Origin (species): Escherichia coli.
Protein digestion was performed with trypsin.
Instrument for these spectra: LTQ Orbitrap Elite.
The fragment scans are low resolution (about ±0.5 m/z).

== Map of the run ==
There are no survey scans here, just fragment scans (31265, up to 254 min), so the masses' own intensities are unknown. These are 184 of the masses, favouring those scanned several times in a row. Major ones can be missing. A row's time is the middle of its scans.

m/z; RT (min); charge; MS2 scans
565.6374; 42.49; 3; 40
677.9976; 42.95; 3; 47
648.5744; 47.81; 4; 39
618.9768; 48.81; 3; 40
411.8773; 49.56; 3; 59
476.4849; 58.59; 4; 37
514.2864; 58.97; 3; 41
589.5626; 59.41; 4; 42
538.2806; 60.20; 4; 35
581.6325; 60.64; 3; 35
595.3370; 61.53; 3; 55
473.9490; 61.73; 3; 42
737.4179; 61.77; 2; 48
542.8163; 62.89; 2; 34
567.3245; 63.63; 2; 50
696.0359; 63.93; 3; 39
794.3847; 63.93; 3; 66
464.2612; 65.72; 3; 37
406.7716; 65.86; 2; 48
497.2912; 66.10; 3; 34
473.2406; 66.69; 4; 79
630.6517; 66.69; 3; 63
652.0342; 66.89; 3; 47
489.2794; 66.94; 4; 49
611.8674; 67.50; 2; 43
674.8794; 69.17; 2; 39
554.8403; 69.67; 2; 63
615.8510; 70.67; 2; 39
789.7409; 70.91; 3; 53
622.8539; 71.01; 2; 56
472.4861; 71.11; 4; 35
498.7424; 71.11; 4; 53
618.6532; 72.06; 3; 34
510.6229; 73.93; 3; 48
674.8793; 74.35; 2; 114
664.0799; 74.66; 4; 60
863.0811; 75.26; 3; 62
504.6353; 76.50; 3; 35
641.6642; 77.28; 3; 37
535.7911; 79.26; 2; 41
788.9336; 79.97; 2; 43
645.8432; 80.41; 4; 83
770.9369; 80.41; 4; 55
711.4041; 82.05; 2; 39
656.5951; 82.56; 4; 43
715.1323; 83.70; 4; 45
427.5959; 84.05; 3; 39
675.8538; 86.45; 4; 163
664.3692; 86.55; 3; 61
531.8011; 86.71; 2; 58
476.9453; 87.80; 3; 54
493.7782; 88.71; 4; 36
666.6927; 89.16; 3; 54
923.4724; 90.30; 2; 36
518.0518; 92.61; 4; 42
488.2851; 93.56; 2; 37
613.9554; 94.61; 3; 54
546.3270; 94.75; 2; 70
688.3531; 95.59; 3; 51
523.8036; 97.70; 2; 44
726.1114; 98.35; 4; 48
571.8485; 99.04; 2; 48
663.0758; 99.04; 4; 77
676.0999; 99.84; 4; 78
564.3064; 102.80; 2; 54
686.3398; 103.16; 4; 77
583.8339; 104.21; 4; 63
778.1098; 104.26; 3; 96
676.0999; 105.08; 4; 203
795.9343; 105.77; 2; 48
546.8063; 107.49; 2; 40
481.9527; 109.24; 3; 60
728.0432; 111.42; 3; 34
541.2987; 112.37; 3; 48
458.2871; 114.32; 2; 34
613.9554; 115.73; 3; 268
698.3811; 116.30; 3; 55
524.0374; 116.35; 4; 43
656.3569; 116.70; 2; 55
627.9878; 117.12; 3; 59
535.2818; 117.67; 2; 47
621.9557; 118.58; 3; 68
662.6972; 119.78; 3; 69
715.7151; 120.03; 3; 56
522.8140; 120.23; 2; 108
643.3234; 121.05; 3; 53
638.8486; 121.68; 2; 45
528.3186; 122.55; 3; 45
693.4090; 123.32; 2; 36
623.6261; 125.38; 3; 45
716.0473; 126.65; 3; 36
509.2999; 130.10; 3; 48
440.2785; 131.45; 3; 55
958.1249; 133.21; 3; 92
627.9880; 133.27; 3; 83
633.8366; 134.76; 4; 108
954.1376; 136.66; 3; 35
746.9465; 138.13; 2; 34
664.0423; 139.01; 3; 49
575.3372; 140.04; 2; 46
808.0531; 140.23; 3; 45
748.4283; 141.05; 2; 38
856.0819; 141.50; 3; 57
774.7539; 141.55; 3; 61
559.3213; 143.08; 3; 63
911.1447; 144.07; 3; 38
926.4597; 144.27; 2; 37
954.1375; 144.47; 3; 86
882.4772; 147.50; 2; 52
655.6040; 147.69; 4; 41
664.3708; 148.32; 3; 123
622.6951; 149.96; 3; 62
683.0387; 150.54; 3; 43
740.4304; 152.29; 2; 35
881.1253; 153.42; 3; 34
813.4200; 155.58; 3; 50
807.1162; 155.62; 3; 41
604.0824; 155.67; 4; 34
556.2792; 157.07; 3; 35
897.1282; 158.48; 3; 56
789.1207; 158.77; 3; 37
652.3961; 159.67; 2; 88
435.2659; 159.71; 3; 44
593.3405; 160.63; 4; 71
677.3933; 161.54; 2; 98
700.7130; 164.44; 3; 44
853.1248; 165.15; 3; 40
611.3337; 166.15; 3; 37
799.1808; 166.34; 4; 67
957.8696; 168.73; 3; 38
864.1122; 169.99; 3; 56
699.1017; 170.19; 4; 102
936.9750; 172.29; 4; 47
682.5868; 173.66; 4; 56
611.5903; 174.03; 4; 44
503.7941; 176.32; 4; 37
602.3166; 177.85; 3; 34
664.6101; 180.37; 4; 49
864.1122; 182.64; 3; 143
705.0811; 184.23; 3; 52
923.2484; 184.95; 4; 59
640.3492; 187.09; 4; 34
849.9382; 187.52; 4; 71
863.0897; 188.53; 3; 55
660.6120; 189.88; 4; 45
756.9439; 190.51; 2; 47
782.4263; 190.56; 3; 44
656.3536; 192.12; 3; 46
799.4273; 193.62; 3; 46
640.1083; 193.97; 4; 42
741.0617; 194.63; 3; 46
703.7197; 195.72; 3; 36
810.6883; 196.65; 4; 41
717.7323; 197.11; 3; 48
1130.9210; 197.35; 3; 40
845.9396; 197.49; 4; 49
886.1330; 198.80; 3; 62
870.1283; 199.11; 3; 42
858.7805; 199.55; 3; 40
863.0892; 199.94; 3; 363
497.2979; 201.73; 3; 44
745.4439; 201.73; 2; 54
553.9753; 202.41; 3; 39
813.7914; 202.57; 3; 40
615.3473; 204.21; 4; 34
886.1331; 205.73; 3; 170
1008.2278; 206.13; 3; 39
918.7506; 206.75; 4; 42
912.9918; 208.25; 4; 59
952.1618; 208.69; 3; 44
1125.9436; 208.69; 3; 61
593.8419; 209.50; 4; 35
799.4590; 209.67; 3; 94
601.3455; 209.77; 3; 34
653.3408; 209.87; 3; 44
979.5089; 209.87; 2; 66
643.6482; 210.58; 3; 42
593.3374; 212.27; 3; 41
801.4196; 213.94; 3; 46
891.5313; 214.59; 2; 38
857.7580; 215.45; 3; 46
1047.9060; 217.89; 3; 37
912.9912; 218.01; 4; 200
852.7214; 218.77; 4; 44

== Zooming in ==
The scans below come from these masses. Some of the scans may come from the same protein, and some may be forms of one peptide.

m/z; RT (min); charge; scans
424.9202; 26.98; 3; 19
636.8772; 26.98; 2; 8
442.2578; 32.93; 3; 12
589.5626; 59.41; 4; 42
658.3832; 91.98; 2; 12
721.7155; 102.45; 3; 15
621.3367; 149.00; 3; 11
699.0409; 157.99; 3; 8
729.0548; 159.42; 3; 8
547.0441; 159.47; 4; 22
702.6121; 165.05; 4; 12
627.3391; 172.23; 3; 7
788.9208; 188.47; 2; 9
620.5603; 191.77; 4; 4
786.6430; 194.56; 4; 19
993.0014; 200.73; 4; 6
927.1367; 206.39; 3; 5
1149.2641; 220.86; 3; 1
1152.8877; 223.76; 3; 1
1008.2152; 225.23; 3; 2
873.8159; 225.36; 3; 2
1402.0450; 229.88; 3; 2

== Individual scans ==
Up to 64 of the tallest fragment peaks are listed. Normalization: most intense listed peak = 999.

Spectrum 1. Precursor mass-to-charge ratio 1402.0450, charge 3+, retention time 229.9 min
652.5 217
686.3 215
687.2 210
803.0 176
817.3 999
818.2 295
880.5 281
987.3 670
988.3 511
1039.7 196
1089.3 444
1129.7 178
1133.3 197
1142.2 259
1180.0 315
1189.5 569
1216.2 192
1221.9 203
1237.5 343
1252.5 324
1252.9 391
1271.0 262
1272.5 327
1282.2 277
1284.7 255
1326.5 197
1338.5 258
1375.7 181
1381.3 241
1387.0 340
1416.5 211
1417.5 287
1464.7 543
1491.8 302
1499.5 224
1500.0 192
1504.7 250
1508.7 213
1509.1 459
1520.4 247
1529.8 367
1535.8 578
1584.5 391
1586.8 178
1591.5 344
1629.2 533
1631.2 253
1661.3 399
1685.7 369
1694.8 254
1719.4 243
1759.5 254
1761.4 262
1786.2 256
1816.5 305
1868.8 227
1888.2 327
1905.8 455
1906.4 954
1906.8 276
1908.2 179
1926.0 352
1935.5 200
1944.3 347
Interpreted peaks:
| m/z | ion |
|---|---|
| 686.3 | y_5 |
| 817.3 | y_6 +M |
| 987.3 | y_8 +GI |
| 1189.5 | y_10 +TT |
| 1529.8 | y_13 +LQV |
| 1509.1 | y_27++ |
| 880.5 | b_17++ |
| 1252.5 | b_24++ |
| 1338.5 | b_26++ +AT |
| 1508.7 | b_29++ +LQV |
| 1694.8 | b_33++ |
| 1905.8 | b_36++ +MQY |
| 1499.5 | b_29-H2O++ |
| 1416.5 | y_12 or y_26++ |
| 818.2 | y_6 13C |
| 988.3 | y_8 13C |
First choice: DFPISGIGGIETWEDAAEFLLLGAATLQVTTGIMQYGYR (prob. 60%)
Source protein: NAD-dependent dihydropyrimidine dehydrogenase subunit PreA (preA, Q8X643), if the peptide is right

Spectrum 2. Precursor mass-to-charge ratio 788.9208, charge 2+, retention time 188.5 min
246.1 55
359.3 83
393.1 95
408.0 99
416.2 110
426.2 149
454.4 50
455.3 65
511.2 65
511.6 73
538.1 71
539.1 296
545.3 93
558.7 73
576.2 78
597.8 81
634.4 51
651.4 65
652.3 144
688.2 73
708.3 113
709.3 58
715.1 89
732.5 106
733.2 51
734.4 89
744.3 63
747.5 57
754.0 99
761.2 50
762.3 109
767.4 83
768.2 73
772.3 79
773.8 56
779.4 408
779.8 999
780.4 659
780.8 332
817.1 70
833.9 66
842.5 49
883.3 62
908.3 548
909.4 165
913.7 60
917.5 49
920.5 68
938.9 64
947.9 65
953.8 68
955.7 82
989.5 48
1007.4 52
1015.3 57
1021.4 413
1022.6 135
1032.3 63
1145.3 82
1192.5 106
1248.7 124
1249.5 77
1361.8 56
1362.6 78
Interpreted peaks:
| m/z | ion |
|---|---|
| 246.1 | y_2 +AR |
| 416.2 | y_4 +AV |
| 545.3 | y_5 +E |
| 708.3 | y_6 +Y |
| 779.4 | y_7 +A |
| 908.3 | y_8 +E |
| 1021.4 | y_9 +I |
| 511.2 | y_9++ |
| 1248.7 | y_12 +GGL |
| 1361.8 | y_13 +L |
| 762.3 | y_7-NH3 |
| 426.2 | b_5-NH3 |
| 539.1 | b_6-NH3 |
| 651.4 | b_7-H2O |
| 652.3 | b_7-NH3 |
| 779.8 | precursor-H2O++ |
| 709.3 | y_6 13C |
| 909.4 | y_8 13C |
| 1249.5 | y_12 13C |
First choice: QSLGGLIEAYEAVAR (prob. 99%)
Source protein: Phosphoribosylaminoimidazole-succinocarboxamide synthase (purC, P0A7D9)

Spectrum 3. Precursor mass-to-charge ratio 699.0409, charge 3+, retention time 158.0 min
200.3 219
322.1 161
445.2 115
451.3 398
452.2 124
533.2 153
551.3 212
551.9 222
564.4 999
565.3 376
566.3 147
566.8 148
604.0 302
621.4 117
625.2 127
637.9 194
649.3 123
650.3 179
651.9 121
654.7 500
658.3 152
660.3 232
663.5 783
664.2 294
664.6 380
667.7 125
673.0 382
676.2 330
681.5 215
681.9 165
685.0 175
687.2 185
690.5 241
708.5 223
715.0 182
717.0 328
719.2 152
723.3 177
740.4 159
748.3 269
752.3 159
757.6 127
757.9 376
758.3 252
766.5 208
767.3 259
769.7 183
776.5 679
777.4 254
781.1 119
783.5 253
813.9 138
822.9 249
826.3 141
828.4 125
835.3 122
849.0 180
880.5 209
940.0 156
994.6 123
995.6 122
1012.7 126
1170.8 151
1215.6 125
Interpreted peaks:
| m/z | ion |
|---|---|
| 322.1 | y_2 +FR |
| 451.3 | y_3 +E |
| 564.4 | y_4 +L |
| 663.5 | y_5 +V |
| 776.5 | y_6 +L |
| 551.3 | y_9++ +PDL |
| 1215.6 | y_10 +N |
| 673.0 | y_11++ +E |
| 1012.7 | y_17++ |
| 200.3 | b_2 +AK |
| 650.3 | b_6 |
| 880.5 | b_8 +TE |
| 994.6 | b_9 +N |
| 604.0 | b_11++ +PD |
| 660.3 | b_12++ +L |
| 717.0 | b_13++ +L |
| 766.5 | b_14++ +V |
| 822.9 | b_15++ +L |
| 757.6 | b_14-H2O++ |
| 452.2 | y_3 13C |
| 565.3 | y_4 13C |
| 777.4 | y_6 13C |
First choice: AKTVYSTENPDLLVLEFR (prob. 99%)
Source protein: Phosphoribosylaminoimidazole-succinocarboxamide synthase (purC, P0A7D9)

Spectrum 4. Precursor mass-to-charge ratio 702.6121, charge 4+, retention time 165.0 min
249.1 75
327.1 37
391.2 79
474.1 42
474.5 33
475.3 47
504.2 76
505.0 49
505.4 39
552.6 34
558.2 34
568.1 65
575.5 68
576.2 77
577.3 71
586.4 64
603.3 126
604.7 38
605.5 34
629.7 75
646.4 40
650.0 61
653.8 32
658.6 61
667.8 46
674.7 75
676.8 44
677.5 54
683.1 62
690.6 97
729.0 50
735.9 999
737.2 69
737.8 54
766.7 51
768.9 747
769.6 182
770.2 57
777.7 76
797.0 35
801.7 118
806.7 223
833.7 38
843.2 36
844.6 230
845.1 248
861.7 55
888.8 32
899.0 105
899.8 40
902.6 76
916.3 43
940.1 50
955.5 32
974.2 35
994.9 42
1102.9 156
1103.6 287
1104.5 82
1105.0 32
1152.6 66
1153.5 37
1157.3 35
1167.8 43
Interpreted peaks:
| m/z | ion |
|---|---|
| 735.9 | y_20+++ |
| 1152.6 | y_21++ +V |
| 768.9 | y_21+++ |
| 806.7 | y_22+++ +I |
| 844.6 | y_23+++ +N |
| 899.0 | y_24+++ +Y |
| 391.2 | b_3 +LYN |
| 504.2 | b_4 +I |
| 249.1 | a_2 |
| 603.3 | y_5 or b_5 |
| 1102.9 | y_20++ or b_20++ |
First choice: LYNIVPYGIDATGHIDYADLEKQAK (prob. 90%)
Source protein: Serine hydroxymethyltransferase (glyA, Q8XA55)

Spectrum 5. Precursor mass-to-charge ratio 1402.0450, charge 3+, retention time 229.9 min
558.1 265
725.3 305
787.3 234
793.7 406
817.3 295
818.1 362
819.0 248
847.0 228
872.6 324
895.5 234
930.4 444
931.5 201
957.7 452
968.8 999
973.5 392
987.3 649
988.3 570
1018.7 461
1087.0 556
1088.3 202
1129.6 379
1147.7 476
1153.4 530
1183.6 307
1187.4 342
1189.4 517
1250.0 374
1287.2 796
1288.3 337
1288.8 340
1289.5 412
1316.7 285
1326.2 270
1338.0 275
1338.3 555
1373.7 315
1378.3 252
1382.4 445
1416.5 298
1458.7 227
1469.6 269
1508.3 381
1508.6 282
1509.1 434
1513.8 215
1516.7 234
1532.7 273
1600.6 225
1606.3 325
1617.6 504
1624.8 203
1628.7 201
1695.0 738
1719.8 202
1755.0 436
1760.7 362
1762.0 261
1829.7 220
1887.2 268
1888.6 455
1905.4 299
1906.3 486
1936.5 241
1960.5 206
Interpreted peaks:
| m/z | ion |
|---|---|
| 558.1 | y_4 |
| 817.3 | y_6 +MQ |
| 930.4 | y_7 +I |
| 987.3 | y_8 +G |
| 1088.3 | y_9 +T |
| 1189.4 | y_10 +T |
| 1288.8 | y_11 +V |
| 1416.5 | y_12 +Q |
| 1829.7 | y_17 |
| 1509.1 | y_27++ |
| 787.3 | b_8 |
| 1187.4 | b_12 |
| 1373.7 | b_13 +W |
| 1617.6 | b_15 +ED |
| 1888.6 | b_18 +AAE |
| 1018.7 | b_19++ +F |
| 1338.3 | b_26++ |
| 1458.7 | b_28++ +LQ |
| 1508.3 | b_29++ +V |
| 1905.4 | b_36++ |
| 1628.7 | b_32-H2O++ |
| 931.5 | y_7 13C |
First choice: DFPISGIGGIETWEDAAEFLLLGAATLQVTTGIMQYGYR (prob. 90%)
Source protein: NAD-dependent dihydropyrimidine dehydrogenase subunit PreA (preA, Q8X643)

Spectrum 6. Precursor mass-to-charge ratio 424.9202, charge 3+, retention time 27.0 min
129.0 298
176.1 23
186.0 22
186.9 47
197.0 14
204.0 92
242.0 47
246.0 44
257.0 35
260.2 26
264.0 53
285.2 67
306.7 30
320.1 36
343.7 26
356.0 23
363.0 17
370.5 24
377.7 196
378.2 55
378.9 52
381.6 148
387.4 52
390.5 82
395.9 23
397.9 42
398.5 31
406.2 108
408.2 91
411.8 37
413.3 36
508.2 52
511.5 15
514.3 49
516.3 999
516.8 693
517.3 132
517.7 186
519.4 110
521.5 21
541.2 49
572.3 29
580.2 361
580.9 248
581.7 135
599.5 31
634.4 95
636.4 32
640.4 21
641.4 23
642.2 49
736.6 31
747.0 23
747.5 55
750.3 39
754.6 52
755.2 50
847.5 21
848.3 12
Interpreted peaks:
| m/z | ion |
|---|---|
| 406.2 | y_3 +C(+57.02)AR |
| 204.0 | y_3++ |
| 519.4 | y_4 +I |
| 260.2 | y_4++ |
| 634.4 | y_5 +D |
| 747.5 | y_6 +L |
| 516.3 | y_9++ +GKV |
| 580.2 | y_10++ +K |
| 754.6 | b_7 |
| 377.7 | b_7++ |
First choice: IKGKVLDIC(+57.02)AR (prob. 99%)
Source protein: Serine hydroxymethyltransferase (glyA, Q8XA55)

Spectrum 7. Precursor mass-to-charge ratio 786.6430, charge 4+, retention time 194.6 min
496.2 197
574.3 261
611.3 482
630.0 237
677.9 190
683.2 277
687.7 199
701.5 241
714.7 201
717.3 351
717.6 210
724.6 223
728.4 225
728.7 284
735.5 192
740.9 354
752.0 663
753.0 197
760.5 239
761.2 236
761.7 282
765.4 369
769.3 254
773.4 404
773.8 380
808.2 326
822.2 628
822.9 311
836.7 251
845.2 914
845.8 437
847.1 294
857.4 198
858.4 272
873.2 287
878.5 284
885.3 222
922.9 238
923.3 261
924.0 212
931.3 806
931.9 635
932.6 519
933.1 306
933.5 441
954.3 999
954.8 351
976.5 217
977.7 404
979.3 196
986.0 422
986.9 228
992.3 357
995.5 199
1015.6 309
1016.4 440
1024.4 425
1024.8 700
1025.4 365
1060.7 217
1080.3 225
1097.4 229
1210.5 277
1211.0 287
Interpreted peaks:
| m/z | ion |
|---|---|
| 496.2 | y_4 |
| 611.3 | y_5 +D |
| 1024.4 | y_9 |
| 765.4 | y_13++ |
| 822.2 | y_14++ +N |
| 931.3 | y_16++ +FA |
| 1024.8 | y_17++ +W |
| 717.3 | y_18+++ +T |
| 954.3 | y_24+++ |
| 995.5 | b_9 |
| 808.2 | b_14++ |
| 1060.7 | b_18++ |
| 1211.0 | b_21++ +ADN |
| 858.4 | b_15++ or y_15++ |
First choice: LGIVKPWNSTWFANTKEFADNLDSDFK (prob. 99%)
Source protein: Small ribosomal subunit protein uS3 (rpsC, P0A7V5)

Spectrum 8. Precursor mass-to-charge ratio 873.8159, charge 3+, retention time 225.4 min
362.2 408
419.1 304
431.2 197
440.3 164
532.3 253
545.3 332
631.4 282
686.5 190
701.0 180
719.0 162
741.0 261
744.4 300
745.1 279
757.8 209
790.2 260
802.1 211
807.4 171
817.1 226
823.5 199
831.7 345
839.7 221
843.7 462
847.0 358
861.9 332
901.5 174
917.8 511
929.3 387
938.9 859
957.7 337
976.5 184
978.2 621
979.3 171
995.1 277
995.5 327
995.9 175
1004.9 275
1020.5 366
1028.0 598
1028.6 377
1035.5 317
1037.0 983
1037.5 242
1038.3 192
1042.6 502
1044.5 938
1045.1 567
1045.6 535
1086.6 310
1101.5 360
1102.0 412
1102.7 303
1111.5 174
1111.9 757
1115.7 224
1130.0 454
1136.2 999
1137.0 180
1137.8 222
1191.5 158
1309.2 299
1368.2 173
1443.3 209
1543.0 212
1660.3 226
Interpreted peaks:
| m/z | ion |
|---|---|
| 362.2 | y_3 +SQK |
| 419.1 | y_4 +G |
| 532.3 | y_5 +L |
| 631.4 | y_6 +V |
| 744.4 | y_7 +L |
| 1037.0 | y_20++ |
| 1086.6 | y_21++ +V |
| 938.9 | b_18++ |
| 995.5 | b_19++ +L |
| 1044.5 | b_20++ +V |
| 1101.5 | b_21++ +L |
| 1130.0 | b_22++ +G |
| 431.2 | b_4-H2O |
| 686.5 | b_7-H2O |
| 807.4 | b_16-H2O++ |
First choice: YALTVGVGTLLDAEEVMILVLGSQK (prob. 90%)
Source protein: Glucosamine-6-phosphate deaminase (nagB, P0A760)

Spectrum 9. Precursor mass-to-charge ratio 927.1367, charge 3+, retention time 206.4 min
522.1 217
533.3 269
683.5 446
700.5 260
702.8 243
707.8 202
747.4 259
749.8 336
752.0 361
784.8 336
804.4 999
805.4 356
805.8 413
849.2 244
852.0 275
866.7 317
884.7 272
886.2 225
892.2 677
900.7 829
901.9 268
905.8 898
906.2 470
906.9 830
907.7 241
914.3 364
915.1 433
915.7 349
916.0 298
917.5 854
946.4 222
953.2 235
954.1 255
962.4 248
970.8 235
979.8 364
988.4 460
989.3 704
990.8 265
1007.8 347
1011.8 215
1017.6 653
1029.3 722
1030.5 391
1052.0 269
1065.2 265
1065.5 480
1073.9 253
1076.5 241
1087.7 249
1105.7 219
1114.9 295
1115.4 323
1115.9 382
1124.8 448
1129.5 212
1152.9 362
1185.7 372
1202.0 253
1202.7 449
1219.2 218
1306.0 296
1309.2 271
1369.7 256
Interpreted peaks:
| m/z | ion |
|---|---|
| 533.3 | y_5 |
| 747.4 | y_7 +LT |
| 804.4 | y_8 +G |
| 917.5 | y_9 +L |
| 683.5 | y_13++ |
| 962.4 | y_18++ |
| 884.7 | y_24+++ |
| 707.8 | b_12++ |
| 988.4 | b_17++ |
| 1073.9 | b_19++ +GL |
| 1152.9 | b_21++ +TG |
| 1202.0 | b_22++ +V |
| 953.2 | y_18-H2O++ |
| 805.4 | y_8 13C |
First choice: QAQTQHYSQDNLFSTLLGLTGVETK (prob. 90%)
Source protein: Phosphoethanolamine transferase EptA (eptA, A0A0H3JML2)

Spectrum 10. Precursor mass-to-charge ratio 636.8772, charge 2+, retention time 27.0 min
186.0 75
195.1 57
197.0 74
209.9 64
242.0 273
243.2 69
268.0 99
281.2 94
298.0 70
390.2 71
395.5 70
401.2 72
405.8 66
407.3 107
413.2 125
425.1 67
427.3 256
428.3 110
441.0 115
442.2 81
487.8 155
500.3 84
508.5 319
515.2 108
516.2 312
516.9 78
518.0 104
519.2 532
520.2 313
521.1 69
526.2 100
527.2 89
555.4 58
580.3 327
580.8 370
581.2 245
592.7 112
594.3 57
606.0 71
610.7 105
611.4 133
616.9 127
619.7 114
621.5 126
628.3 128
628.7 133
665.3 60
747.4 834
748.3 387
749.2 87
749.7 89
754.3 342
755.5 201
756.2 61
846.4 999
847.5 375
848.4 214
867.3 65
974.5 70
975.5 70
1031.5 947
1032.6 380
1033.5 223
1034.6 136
The same neutral mass as scan 6, in a different charge state and at about the same time. Shared peaks include scan 6's b_7, y_4, y_6 and y_9++.
Interpreted peaks:
| m/z | ion |
|---|---|
| 519.2 | y_4 |
| 747.4 | y_6 +LD |
| 846.4 | y_7 +V |
| 974.5 | y_8 +K |
| 487.8 | y_8++ |
| 1031.5 | y_9 +G |
| 516.2 | y_9++ |
| 580.8 | y_10++ +K |
| 242.0 | b_2 +IK |
| 427.3 | b_4 +GK |
| 526.2 | b_5 +V |
| 754.3 | b_7 +LD |
| 281.2 | b_3-H2O |
| 621.5 | b_6-H2O |
| 611.4 | a_6 |
| 748.3 | y_6 13C |
| 755.5 | b_7 13C |
| 847.5 | y_7 13C |
| 1032.6 | y_9 13C |
First choice: IKGKVLDIC(+57.02)AR (prob. 99%)
Source protein: Serine hydroxymethyltransferase (glyA, Q8XA55)

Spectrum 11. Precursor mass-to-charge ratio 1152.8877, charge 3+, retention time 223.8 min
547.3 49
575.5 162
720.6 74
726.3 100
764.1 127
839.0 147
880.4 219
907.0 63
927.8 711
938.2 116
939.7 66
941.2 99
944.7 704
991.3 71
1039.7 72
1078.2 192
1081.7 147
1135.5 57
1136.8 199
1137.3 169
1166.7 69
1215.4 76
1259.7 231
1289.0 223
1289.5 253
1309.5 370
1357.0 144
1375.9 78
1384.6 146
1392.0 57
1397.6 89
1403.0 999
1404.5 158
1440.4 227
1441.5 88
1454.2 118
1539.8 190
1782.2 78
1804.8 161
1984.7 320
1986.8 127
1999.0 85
Interpreted peaks:
| m/z | ion |
|---|---|
| 726.3 | y_5 |
| 839.0 | y_6 +I |
| 938.2 | y_7 +V |
| 1166.7 | y_9 +DI |
| 1440.4 | y_12 +GGC(+57.02) |
| 720.6 | y_12++ |
| 1539.8 | y_13 +V |
| 1289.5 | y_22++ |
| 880.4 | b_7 |
| 1404.5 | b_11 |
| 1804.8 | b_15 |
| 1259.7 | b_22++ |
| 1309.5 | b_23++ +V |
| 1136.8 | b_20-H2O++ |
| 1357.0 | b_24-H2O++ |
| 1441.5 | y_12 13C |
First choice: YANWPTFPQLWVDGELVGGC(+57.02)DIVIEMYQR (prob. 90%)
Source protein: Glutaredoxin 4 (grxD, P0AC71)

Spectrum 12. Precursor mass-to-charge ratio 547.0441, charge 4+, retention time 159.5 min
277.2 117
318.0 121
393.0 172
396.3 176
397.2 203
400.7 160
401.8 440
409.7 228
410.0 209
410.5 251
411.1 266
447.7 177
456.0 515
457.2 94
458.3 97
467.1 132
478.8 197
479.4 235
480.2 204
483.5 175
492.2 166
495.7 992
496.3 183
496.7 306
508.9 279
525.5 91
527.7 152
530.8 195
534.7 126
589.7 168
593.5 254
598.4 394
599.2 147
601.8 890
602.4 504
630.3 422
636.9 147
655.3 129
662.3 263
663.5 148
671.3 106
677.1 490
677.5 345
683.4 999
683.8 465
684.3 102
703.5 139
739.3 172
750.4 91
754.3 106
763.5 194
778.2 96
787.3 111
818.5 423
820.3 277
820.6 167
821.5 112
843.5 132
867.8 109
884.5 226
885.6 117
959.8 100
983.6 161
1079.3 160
Interpreted peaks:
| m/z | ion |
|---|---|
| 479.4 | y_4 |
| 818.5 | y_7 +PLE |
| 601.8 | y_11++ |
| 401.8 | y_11+++ |
| 683.4 | y_12++ +Y |
| 456.0 | y_12+++ |
| 508.9 | y_14+++ +SA |
| 677.1 | y_18+++ |
| 662.3 | b_6 |
| 820.3 | b_8 +SA |
| 983.6 | b_9 +Y |
| 492.2 | b_9++ |
| 598.4 | b_11++ +LV |
| 663.5 | b_6 13C |
First choice: GVDKYVSAYLVGDPLEFGKK (prob. 90%)
Source protein: ABC transporter periplasmic-binding protein YphF (yphF, P77269)

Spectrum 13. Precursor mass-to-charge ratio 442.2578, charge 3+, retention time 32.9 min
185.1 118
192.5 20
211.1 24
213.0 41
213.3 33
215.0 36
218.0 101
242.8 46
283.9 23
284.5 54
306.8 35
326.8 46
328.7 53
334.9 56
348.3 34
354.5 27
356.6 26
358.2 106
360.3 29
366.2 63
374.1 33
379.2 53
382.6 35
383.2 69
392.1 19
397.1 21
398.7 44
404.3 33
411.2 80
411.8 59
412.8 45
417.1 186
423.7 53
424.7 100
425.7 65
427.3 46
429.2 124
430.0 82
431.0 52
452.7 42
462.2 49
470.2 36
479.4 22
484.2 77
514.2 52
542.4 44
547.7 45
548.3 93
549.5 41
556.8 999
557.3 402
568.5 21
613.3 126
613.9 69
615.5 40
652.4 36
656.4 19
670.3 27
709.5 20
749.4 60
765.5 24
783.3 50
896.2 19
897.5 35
Interpreted peaks:
| m/z | ion |
|---|---|
| 557.3 | y_10++ |
| 211.1 | b_2 +(-17.03)-QV |
| 652.4 | b_6 |
| 765.5 | b_7 +L |
First choice: (-17.03)-QVITNLLSNALR (prob. 45%)
Source protein: Sensor protein TorS (torS, P58356), if the peptide is right

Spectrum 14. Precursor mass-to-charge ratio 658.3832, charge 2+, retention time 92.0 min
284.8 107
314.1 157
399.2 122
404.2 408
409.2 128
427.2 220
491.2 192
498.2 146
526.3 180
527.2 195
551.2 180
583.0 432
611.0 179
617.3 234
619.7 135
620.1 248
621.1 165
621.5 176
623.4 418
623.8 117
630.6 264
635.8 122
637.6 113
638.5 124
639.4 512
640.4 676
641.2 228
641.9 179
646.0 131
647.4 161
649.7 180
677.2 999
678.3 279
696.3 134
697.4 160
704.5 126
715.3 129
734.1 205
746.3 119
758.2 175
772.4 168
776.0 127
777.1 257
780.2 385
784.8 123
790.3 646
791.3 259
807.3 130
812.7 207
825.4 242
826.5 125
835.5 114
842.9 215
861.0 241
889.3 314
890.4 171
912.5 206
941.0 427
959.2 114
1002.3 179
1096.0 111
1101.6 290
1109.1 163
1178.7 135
Interpreted peaks:
| m/z | ion |
|---|---|
| 404.2 | y_3 +TQR |
| 491.2 | y_4 +S |
| 620.1 | y_5 +E |
| 677.2 | y_6 +G |
| 790.3 | y_7 +I |
| 889.3 | y_8 +V |
| 1101.6 | y_10 +VL |
| 551.2 | y_10++ |
| 314.1 | b_3 +TLV |
| 427.2 | b_4 +L |
| 526.3 | b_5 +V |
| 639.4 | b_6 +I |
| 696.3 | b_7 +G |
| 825.4 | b_8 +E |
| 912.5 | b_9 +S |
| 409.2 | b_4-H2O |
| 399.2 | a_4 |
| 498.2 | a_5 |
| 678.3 | y_6 13C |
| 791.3 | y_7 13C |
| 826.5 | b_8 13C |
| 890.4 | y_8 13C |
First choice: TLVLVIGESTQR (prob. 99%)
Source protein: Phosphoethanolamine transferase EptC (eptC, P0CB39)

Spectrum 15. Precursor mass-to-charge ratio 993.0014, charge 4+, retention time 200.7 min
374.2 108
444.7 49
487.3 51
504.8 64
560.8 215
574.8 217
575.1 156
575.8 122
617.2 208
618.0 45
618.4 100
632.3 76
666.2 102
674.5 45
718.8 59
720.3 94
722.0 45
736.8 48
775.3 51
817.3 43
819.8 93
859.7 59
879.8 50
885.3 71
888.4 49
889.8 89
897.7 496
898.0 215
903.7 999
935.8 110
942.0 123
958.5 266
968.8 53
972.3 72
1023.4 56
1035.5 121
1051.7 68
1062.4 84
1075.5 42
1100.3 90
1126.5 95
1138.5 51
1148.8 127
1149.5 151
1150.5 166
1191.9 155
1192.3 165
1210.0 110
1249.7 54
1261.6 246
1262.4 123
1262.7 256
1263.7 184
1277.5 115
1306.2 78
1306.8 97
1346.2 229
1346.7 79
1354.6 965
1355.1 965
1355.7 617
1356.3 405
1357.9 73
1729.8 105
Interpreted peaks:
| m/z | ion |
|---|---|
| 374.2 | y_3 +QAR |
| 1100.3 | y_18++ |
| 1148.8 | y_19++ +P |
| 1192.3 | y_20++ +S |
| 1277.5 | y_22++ +GN |
| 1306.2 | y_23++ +G |
| 1354.6 | y_24++ +P |
| 903.7 | y_24+++ |
| 720.3 | b_6 |
| 888.4 | b_8 +PA |
| 444.7 | b_8++ |
| 574.8 | b_10++ +LF |
| 1261.6 | b_11 +I |
| 736.8 | b_14++ +PGG |
| 897.7 | y_24-H2O+++ |
| 958.5 | b_18-H2O++ |
First choice: IPAWDHPALFIPGGNSPYVSEQYRDDLLAQFPQAR (prob. 90%)
Source protein: Esterase YbfF (ybfF, P75736)

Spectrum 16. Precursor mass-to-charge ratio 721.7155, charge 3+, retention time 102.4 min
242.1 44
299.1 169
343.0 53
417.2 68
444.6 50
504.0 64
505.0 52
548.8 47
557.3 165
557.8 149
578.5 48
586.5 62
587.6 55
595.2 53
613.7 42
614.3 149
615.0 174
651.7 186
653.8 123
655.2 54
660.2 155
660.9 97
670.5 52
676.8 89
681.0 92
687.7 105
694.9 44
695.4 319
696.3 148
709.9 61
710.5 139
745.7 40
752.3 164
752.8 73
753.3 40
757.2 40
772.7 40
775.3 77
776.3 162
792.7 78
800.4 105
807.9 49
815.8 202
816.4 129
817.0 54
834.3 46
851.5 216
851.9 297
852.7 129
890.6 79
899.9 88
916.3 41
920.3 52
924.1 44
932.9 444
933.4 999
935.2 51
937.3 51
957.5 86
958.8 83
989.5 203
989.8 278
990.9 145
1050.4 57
Interpreted peaks:
| m/z | ion |
|---|---|
| 957.5 | y_8 |
| 557.3 | y_9++ +R |
| 614.3 | y_10++ +I |
| 695.4 | y_11++ +Y |
| 752.3 | y_12++ +L |
| 815.8 | y_13++ +Q |
| 851.9 | y_14++ +A |
| 933.4 | y_15++ +Y |
| 989.8 | y_16++ +L |
| 660.2 | y_16+++ |
| 299.1 | b_3 +ANL |
| 937.3 | b_8 |
| 1050.4 | b_9 +I |
First choice: ANLYAQLYIRPNEQNLSR (prob. 99%)
Source protein: Uncharacterized protein YahJ (yahJ, P77554)

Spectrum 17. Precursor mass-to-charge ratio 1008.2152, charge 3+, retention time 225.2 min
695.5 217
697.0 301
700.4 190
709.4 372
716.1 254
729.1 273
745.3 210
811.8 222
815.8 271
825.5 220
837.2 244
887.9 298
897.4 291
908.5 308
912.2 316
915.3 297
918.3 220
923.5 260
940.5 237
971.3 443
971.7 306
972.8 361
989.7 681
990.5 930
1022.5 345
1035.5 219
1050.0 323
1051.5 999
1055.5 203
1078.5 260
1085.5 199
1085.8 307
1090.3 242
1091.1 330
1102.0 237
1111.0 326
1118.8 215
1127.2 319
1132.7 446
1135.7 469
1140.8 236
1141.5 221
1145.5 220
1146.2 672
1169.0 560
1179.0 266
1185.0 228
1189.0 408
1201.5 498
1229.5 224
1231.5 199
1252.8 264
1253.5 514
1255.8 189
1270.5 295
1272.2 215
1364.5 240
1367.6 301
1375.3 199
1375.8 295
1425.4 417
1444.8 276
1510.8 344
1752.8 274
Interpreted peaks:
| m/z | ion |
|---|---|
| 1141.5 | y_10 |
| 700.4 | y_12++ +EE |
| 1050.0 | y_18++ |
| 1085.5 | y_19++ +A |
| 1135.7 | y_20++ +T |
| 1510.8 | b_15 |
| 1752.8 | b_17 +LE |
| 1091.1 | b_21++ |
| 1253.5 | b_24++ +VLL |
| 1375.3 | b_26++ +ED |
| 825.5 | y_7-H2O |
| 940.5 | y_8-NH3 |
| 1270.5 | y_23++ or y_11 |
First choice: ALVTVGVLTAEEQAQLEEALNVLLEDVR (prob. 90%)
Source protein: Argininosuccinate lyase (argH, P11447)

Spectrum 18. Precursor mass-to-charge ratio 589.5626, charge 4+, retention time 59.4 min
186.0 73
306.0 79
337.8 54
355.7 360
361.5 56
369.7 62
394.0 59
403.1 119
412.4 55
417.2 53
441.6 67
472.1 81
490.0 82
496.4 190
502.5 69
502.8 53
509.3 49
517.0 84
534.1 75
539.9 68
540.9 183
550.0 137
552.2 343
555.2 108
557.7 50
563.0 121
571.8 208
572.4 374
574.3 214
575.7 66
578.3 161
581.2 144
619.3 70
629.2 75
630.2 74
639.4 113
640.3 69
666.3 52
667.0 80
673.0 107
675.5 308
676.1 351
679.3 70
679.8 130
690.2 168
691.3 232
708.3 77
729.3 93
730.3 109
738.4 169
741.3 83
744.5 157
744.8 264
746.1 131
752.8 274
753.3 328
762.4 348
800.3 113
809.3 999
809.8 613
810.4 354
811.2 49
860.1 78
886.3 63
Interpreted peaks:
| m/z | ion |
|---|---|
| 708.3 | y_6 |
| 679.3 | y_11++ |
| 753.3 | y_12++ +F |
| 809.3 | y_13++ +I |
| 762.4 | y_19+++ |
| 639.4 | b_6 |
| 738.4 | b_7 +V |
| 369.7 | b_7++ |
| 676.1 | b_12++ |
| 578.3 | y_5-NH3 |
| 667.0 | b_12-H2O++ |
| 550.0 | b_14+++ or b_10++ |
First choice: APDKNIVIFTHNHC(+57.02)LTYIAK (prob. 99%)
Source protein: Lipopolysaccharide core heptose(II)-phosphate phosphatase (ais, Q8XDZ8)

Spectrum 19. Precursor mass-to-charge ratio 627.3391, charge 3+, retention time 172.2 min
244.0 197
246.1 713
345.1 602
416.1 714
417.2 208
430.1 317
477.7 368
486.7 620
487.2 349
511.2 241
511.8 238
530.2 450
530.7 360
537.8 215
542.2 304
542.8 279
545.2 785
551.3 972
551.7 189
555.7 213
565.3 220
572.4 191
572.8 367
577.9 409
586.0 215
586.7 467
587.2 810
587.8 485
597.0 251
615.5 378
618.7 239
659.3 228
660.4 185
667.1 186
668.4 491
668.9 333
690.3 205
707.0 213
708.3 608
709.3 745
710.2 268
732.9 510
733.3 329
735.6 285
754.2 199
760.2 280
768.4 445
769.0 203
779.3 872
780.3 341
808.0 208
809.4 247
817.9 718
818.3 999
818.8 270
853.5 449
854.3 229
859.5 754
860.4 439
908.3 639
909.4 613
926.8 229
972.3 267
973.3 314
Relative to scan 2, the neutral mass is about 303.17 Da heavier. Shared peaks include scan 2's y_2, y_4, y_5, y_6, y_7, y_8 and y_9++.
Interpreted peaks:
| m/z | ion |
|---|---|
| 246.1 | y_2 +AR |
| 345.1 | y_3 +V |
| 416.1 | y_4 +A |
| 545.2 | y_5 +E |
| 708.3 | y_6 +Y |
| 779.3 | y_7 +A |
| 908.3 | y_8 +E |
| 511.2 | y_9++ +I |
| 859.5 | b_8 |
| 430.1 | b_8++ |
| 486.7 | b_9++ +I |
| 551.3 | b_10++ +E |
| 586.7 | b_11++ +A |
| 668.4 | b_12++ +Y |
| 732.9 | b_13++ +E |
| 768.4 | b_14++ +A |
| 817.9 | b_15++ +V |
| 853.5 | b_16++ +A |
| 690.3 | y_6-H2O |
| 659.3 | b_12-H2O++ |
| 417.2 | y_4 13C |
| 780.3 | y_7 13C |
| 860.4 | b_8 13C |
First choice: FRQSLGGLIEAYEAVAR (prob. 99%)
Source protein: Phosphoribosylaminoimidazole-succinocarboxamide synthase (purC, P0A7D9)

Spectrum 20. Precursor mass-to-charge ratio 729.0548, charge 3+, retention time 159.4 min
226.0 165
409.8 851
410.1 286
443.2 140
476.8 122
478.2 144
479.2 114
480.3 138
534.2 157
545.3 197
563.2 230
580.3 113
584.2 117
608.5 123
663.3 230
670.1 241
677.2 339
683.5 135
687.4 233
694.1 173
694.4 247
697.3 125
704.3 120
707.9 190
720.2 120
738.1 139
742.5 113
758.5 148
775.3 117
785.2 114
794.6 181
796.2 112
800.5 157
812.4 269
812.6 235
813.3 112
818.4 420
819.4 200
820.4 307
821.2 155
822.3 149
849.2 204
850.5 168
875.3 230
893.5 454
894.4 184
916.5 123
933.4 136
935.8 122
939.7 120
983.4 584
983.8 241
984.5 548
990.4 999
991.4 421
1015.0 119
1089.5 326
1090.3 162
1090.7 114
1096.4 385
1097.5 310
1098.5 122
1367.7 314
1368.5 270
The same neutral mass as scan 12, in a different charge state and at about the same time. Recurring here: that scan's b_8, b_9, y_4, y_7, y_12++ and y_18+++.
Interpreted peaks:
| m/z | ion |
|---|---|
| 479.2 | y_4 |
| 818.4 | y_7 +PLE |
| 409.8 | y_7++ |
| 933.4 | y_8 +D |
| 990.4 | y_9 +G |
| 1089.5 | y_10 +V |
| 683.5 | y_12++ +YL |
| 812.4 | y_15++ +VSA |
| 893.5 | y_16++ +Y |
| 1015.0 | y_18++ +DK |
| 677.2 | y_18+++ |
| 563.2 | b_5 |
| 820.4 | b_8 +VSA |
| 983.4 | b_9 +Y |
| 1096.4 | b_10 +L |
| 1367.7 | b_13 +VGD |
| 545.3 | y_10++ or b_5-H2O |
| 819.4 | y_7 13C |
| 821.2 | b_8 13C |
| 991.4 | y_9 13C |
| 1090.3 | y_10 13C |
| 1097.5 | b_10 13C |
| 1368.5 | b_13 13C |
First choice: GVDKYVSAYLVGDPLEFGKK (prob. 99%)
Source protein: ABC transporter periplasmic-binding protein YphF (yphF, P77269)

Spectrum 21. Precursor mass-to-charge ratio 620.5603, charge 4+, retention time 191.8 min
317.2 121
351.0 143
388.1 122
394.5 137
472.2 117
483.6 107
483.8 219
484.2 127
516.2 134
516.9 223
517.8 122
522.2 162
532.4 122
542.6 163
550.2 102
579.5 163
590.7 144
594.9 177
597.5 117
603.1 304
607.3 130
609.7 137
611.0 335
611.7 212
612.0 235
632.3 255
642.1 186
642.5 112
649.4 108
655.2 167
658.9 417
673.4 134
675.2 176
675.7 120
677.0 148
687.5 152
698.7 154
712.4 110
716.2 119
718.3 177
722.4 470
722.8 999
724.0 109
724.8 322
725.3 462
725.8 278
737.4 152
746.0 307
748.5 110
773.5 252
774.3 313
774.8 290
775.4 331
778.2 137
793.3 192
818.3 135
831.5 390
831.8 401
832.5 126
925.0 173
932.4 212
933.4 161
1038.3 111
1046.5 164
Interpreted peaks:
| m/z | ion |
|---|---|
| 317.2 | y_3 +AAR |
| 388.1 | y_4 +A |
| 632.3 | y_6 +DE |
| 818.3 | y_7 +W |
| 932.4 | y_8 +N |
| 775.4 | y_19+++ |
| 532.4 | b_4 |
| 773.5 | b_6 +IK |
| 725.3 | b_11++ |
| 774.3 | b_12++ +V |
| 831.8 | b_13++ +N |
| 1046.5 | b_16++ +WDE |
| 933.4 | y_8 13C |
First choice: RPDYIKEFWNVVNWDEAAAR (prob. 99%)
Source protein: Superoxide dismutase [Mn] (sodA, P66828)

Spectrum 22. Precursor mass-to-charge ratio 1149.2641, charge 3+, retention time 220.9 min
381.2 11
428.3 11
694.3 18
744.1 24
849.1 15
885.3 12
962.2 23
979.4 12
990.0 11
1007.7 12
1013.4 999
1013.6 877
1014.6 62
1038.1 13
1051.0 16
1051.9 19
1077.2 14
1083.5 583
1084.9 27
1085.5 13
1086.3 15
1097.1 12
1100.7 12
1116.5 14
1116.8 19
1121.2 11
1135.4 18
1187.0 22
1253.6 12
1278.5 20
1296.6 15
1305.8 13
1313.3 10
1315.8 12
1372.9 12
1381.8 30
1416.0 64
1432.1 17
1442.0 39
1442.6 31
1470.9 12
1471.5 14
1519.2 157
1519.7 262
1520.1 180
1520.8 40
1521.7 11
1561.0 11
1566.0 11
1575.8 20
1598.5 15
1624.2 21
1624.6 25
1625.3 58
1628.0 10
Interpreted peaks:
| m/z | ion |
|---|---|
| 1084.9 | y_9 |
| 1278.5 | y_24++ |
| 1442.6 | y_27++ +PC(+57.02)A |
| 962.2 | y_27+++ |
| 1519.7 | y_29++ +PG |
| 1013.4 | y_29+++ |
| 1624.6 | y_31++ +PL |
| 1083.5 | y_31+++ |
| 1519.2 | b_16 |
First choice: VVPLPGPC(+57.02)AAITALSAAGLPSDRFC(+57.02)YEGFLPAK (prob. 90%)
Source protein: Ribosomal RNA small subunit methyltransferase I (rsmI, P67088)

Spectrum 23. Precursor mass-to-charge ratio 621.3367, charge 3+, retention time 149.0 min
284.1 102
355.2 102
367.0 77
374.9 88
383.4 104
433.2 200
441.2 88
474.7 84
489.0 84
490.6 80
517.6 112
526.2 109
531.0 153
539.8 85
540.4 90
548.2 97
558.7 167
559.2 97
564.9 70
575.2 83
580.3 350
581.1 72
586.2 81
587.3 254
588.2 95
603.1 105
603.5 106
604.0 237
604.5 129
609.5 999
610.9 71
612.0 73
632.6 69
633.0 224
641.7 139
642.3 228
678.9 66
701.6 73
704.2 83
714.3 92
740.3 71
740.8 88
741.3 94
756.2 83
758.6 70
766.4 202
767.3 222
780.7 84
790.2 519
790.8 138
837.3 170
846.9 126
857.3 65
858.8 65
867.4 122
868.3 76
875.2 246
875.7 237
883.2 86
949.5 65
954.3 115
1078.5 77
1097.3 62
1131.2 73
Interpreted peaks:
| m/z | ion |
|---|---|
| 433.2 | y_4 |
| 580.3 | y_5 +F |
| 766.4 | y_6 +W |
| 867.4 | y_7 +T |
| 740.3 | y_12++ |
| 790.2 | y_13++ +V |
| 846.9 | y_14++ +I |
| 875.2 | y_15++ +G |
| 284.1 | b_3 +LGI |
| 642.3 | b_11++ |
| 1078.5 | b_10-H2O |
| 539.8 | b_10-H2O++ |
| 633.0 | b_11-H2O++ |
| 355.2 | a_4 |
| 581.1 | y_5 13C |
| 868.3 | y_7 13C |
First choice: LGIVKPWNSTWFANTK (prob. 99%)
Source protein: Small ribosomal subunit protein uS3 (rpsC, P0A7V5)

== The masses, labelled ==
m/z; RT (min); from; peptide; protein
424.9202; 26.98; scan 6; IKGKVLDIC(+57.02)AR; glyA
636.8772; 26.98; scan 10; IKGKVLDIC(+57.02)AR; glyA
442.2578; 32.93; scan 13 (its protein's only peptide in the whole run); (-17.03)-QVITNLLSNALR (only a guess); torS, if the peptide is right (rests on one peptide)
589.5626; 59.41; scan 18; APDKNIVIFTHNHC(+57.02)LTYIAK; ais
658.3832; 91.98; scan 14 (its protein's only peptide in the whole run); TLVLVIGESTQR; eptC (rests on one peptide)
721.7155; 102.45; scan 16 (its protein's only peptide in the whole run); ANLYAQLYIRPNEQNLSR; yahJ (rests on one peptide)
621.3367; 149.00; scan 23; LGIVKPWNSTWFANTK; rpsC
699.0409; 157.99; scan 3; AKTVYSTENPDLLVLEFR; purC
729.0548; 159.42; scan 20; GVDKYVSAYLVGDPLEFGKK; yphF
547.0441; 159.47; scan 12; GVDKYVSAYLVGDPLEFGKK; yphF
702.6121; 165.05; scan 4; LYNIVPYGIDATGHIDYADLEKQAK; glyA
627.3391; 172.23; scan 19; FRQSLGGLIEAYEAVAR; purC
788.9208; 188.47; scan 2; QSLGGLIEAYEAVAR; purC
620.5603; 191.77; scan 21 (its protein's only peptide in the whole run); RPDYIKEFWNVVNWDEAAAR; sodA (rests on one peptide)
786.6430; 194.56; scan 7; LGIVKPWNSTWFANTKEFADNLDSDFK; rpsC
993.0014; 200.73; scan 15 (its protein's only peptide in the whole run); IPAWDHPALFIPGGNSPYVSEQYRDDLLAQFPQAR; ybfF (rests on one peptide)
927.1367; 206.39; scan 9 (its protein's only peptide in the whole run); QAQTQHYSQDNLFSTLLGLTGVETK; eptA (rests on one peptide)
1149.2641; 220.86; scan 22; VVPLPGPC(+57.02)AAITALSAAGLPSDRFC(+57.02)YEGFLPAK; rsmI
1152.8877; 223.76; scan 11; YANWPTFPQLWVDGELVGGC(+57.02)DIVIEMYQR; grxD
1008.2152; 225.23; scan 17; ALVTVGVLTAEEQAQLEEALNVLLEDVR; argH
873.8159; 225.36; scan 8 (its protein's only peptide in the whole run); YALTVGVGTLLDAEEVMILVLGSQK; nagB (rests on one peptide)
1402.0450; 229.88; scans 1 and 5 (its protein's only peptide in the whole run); DFPISGIGGIETWEDAAEFLLLGAATLQVTTGIMQYGYR; preA (rests on one peptide)

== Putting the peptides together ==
- Scans 2, 3 and 19: 3 peptides of Phosphoribosylaminoimidazole-succinocarboxamide synthase (purC, P0A7D9). These scans cover residues 12-29 and 214-230 of its 237 residues.
- Scans 4, 6 and 10: 2 peptides of Serine hydroxymethyltransferase (glyA, Q8XA55). These scans cover residues 139-163 and 402-412 of its 417 residues.
- Scans 7 and 23: 2 peptides of Small ribosomal subunit protein uS3 (rpsC, P0A7V5). These scans cover residues 12-38 of its 233 residues.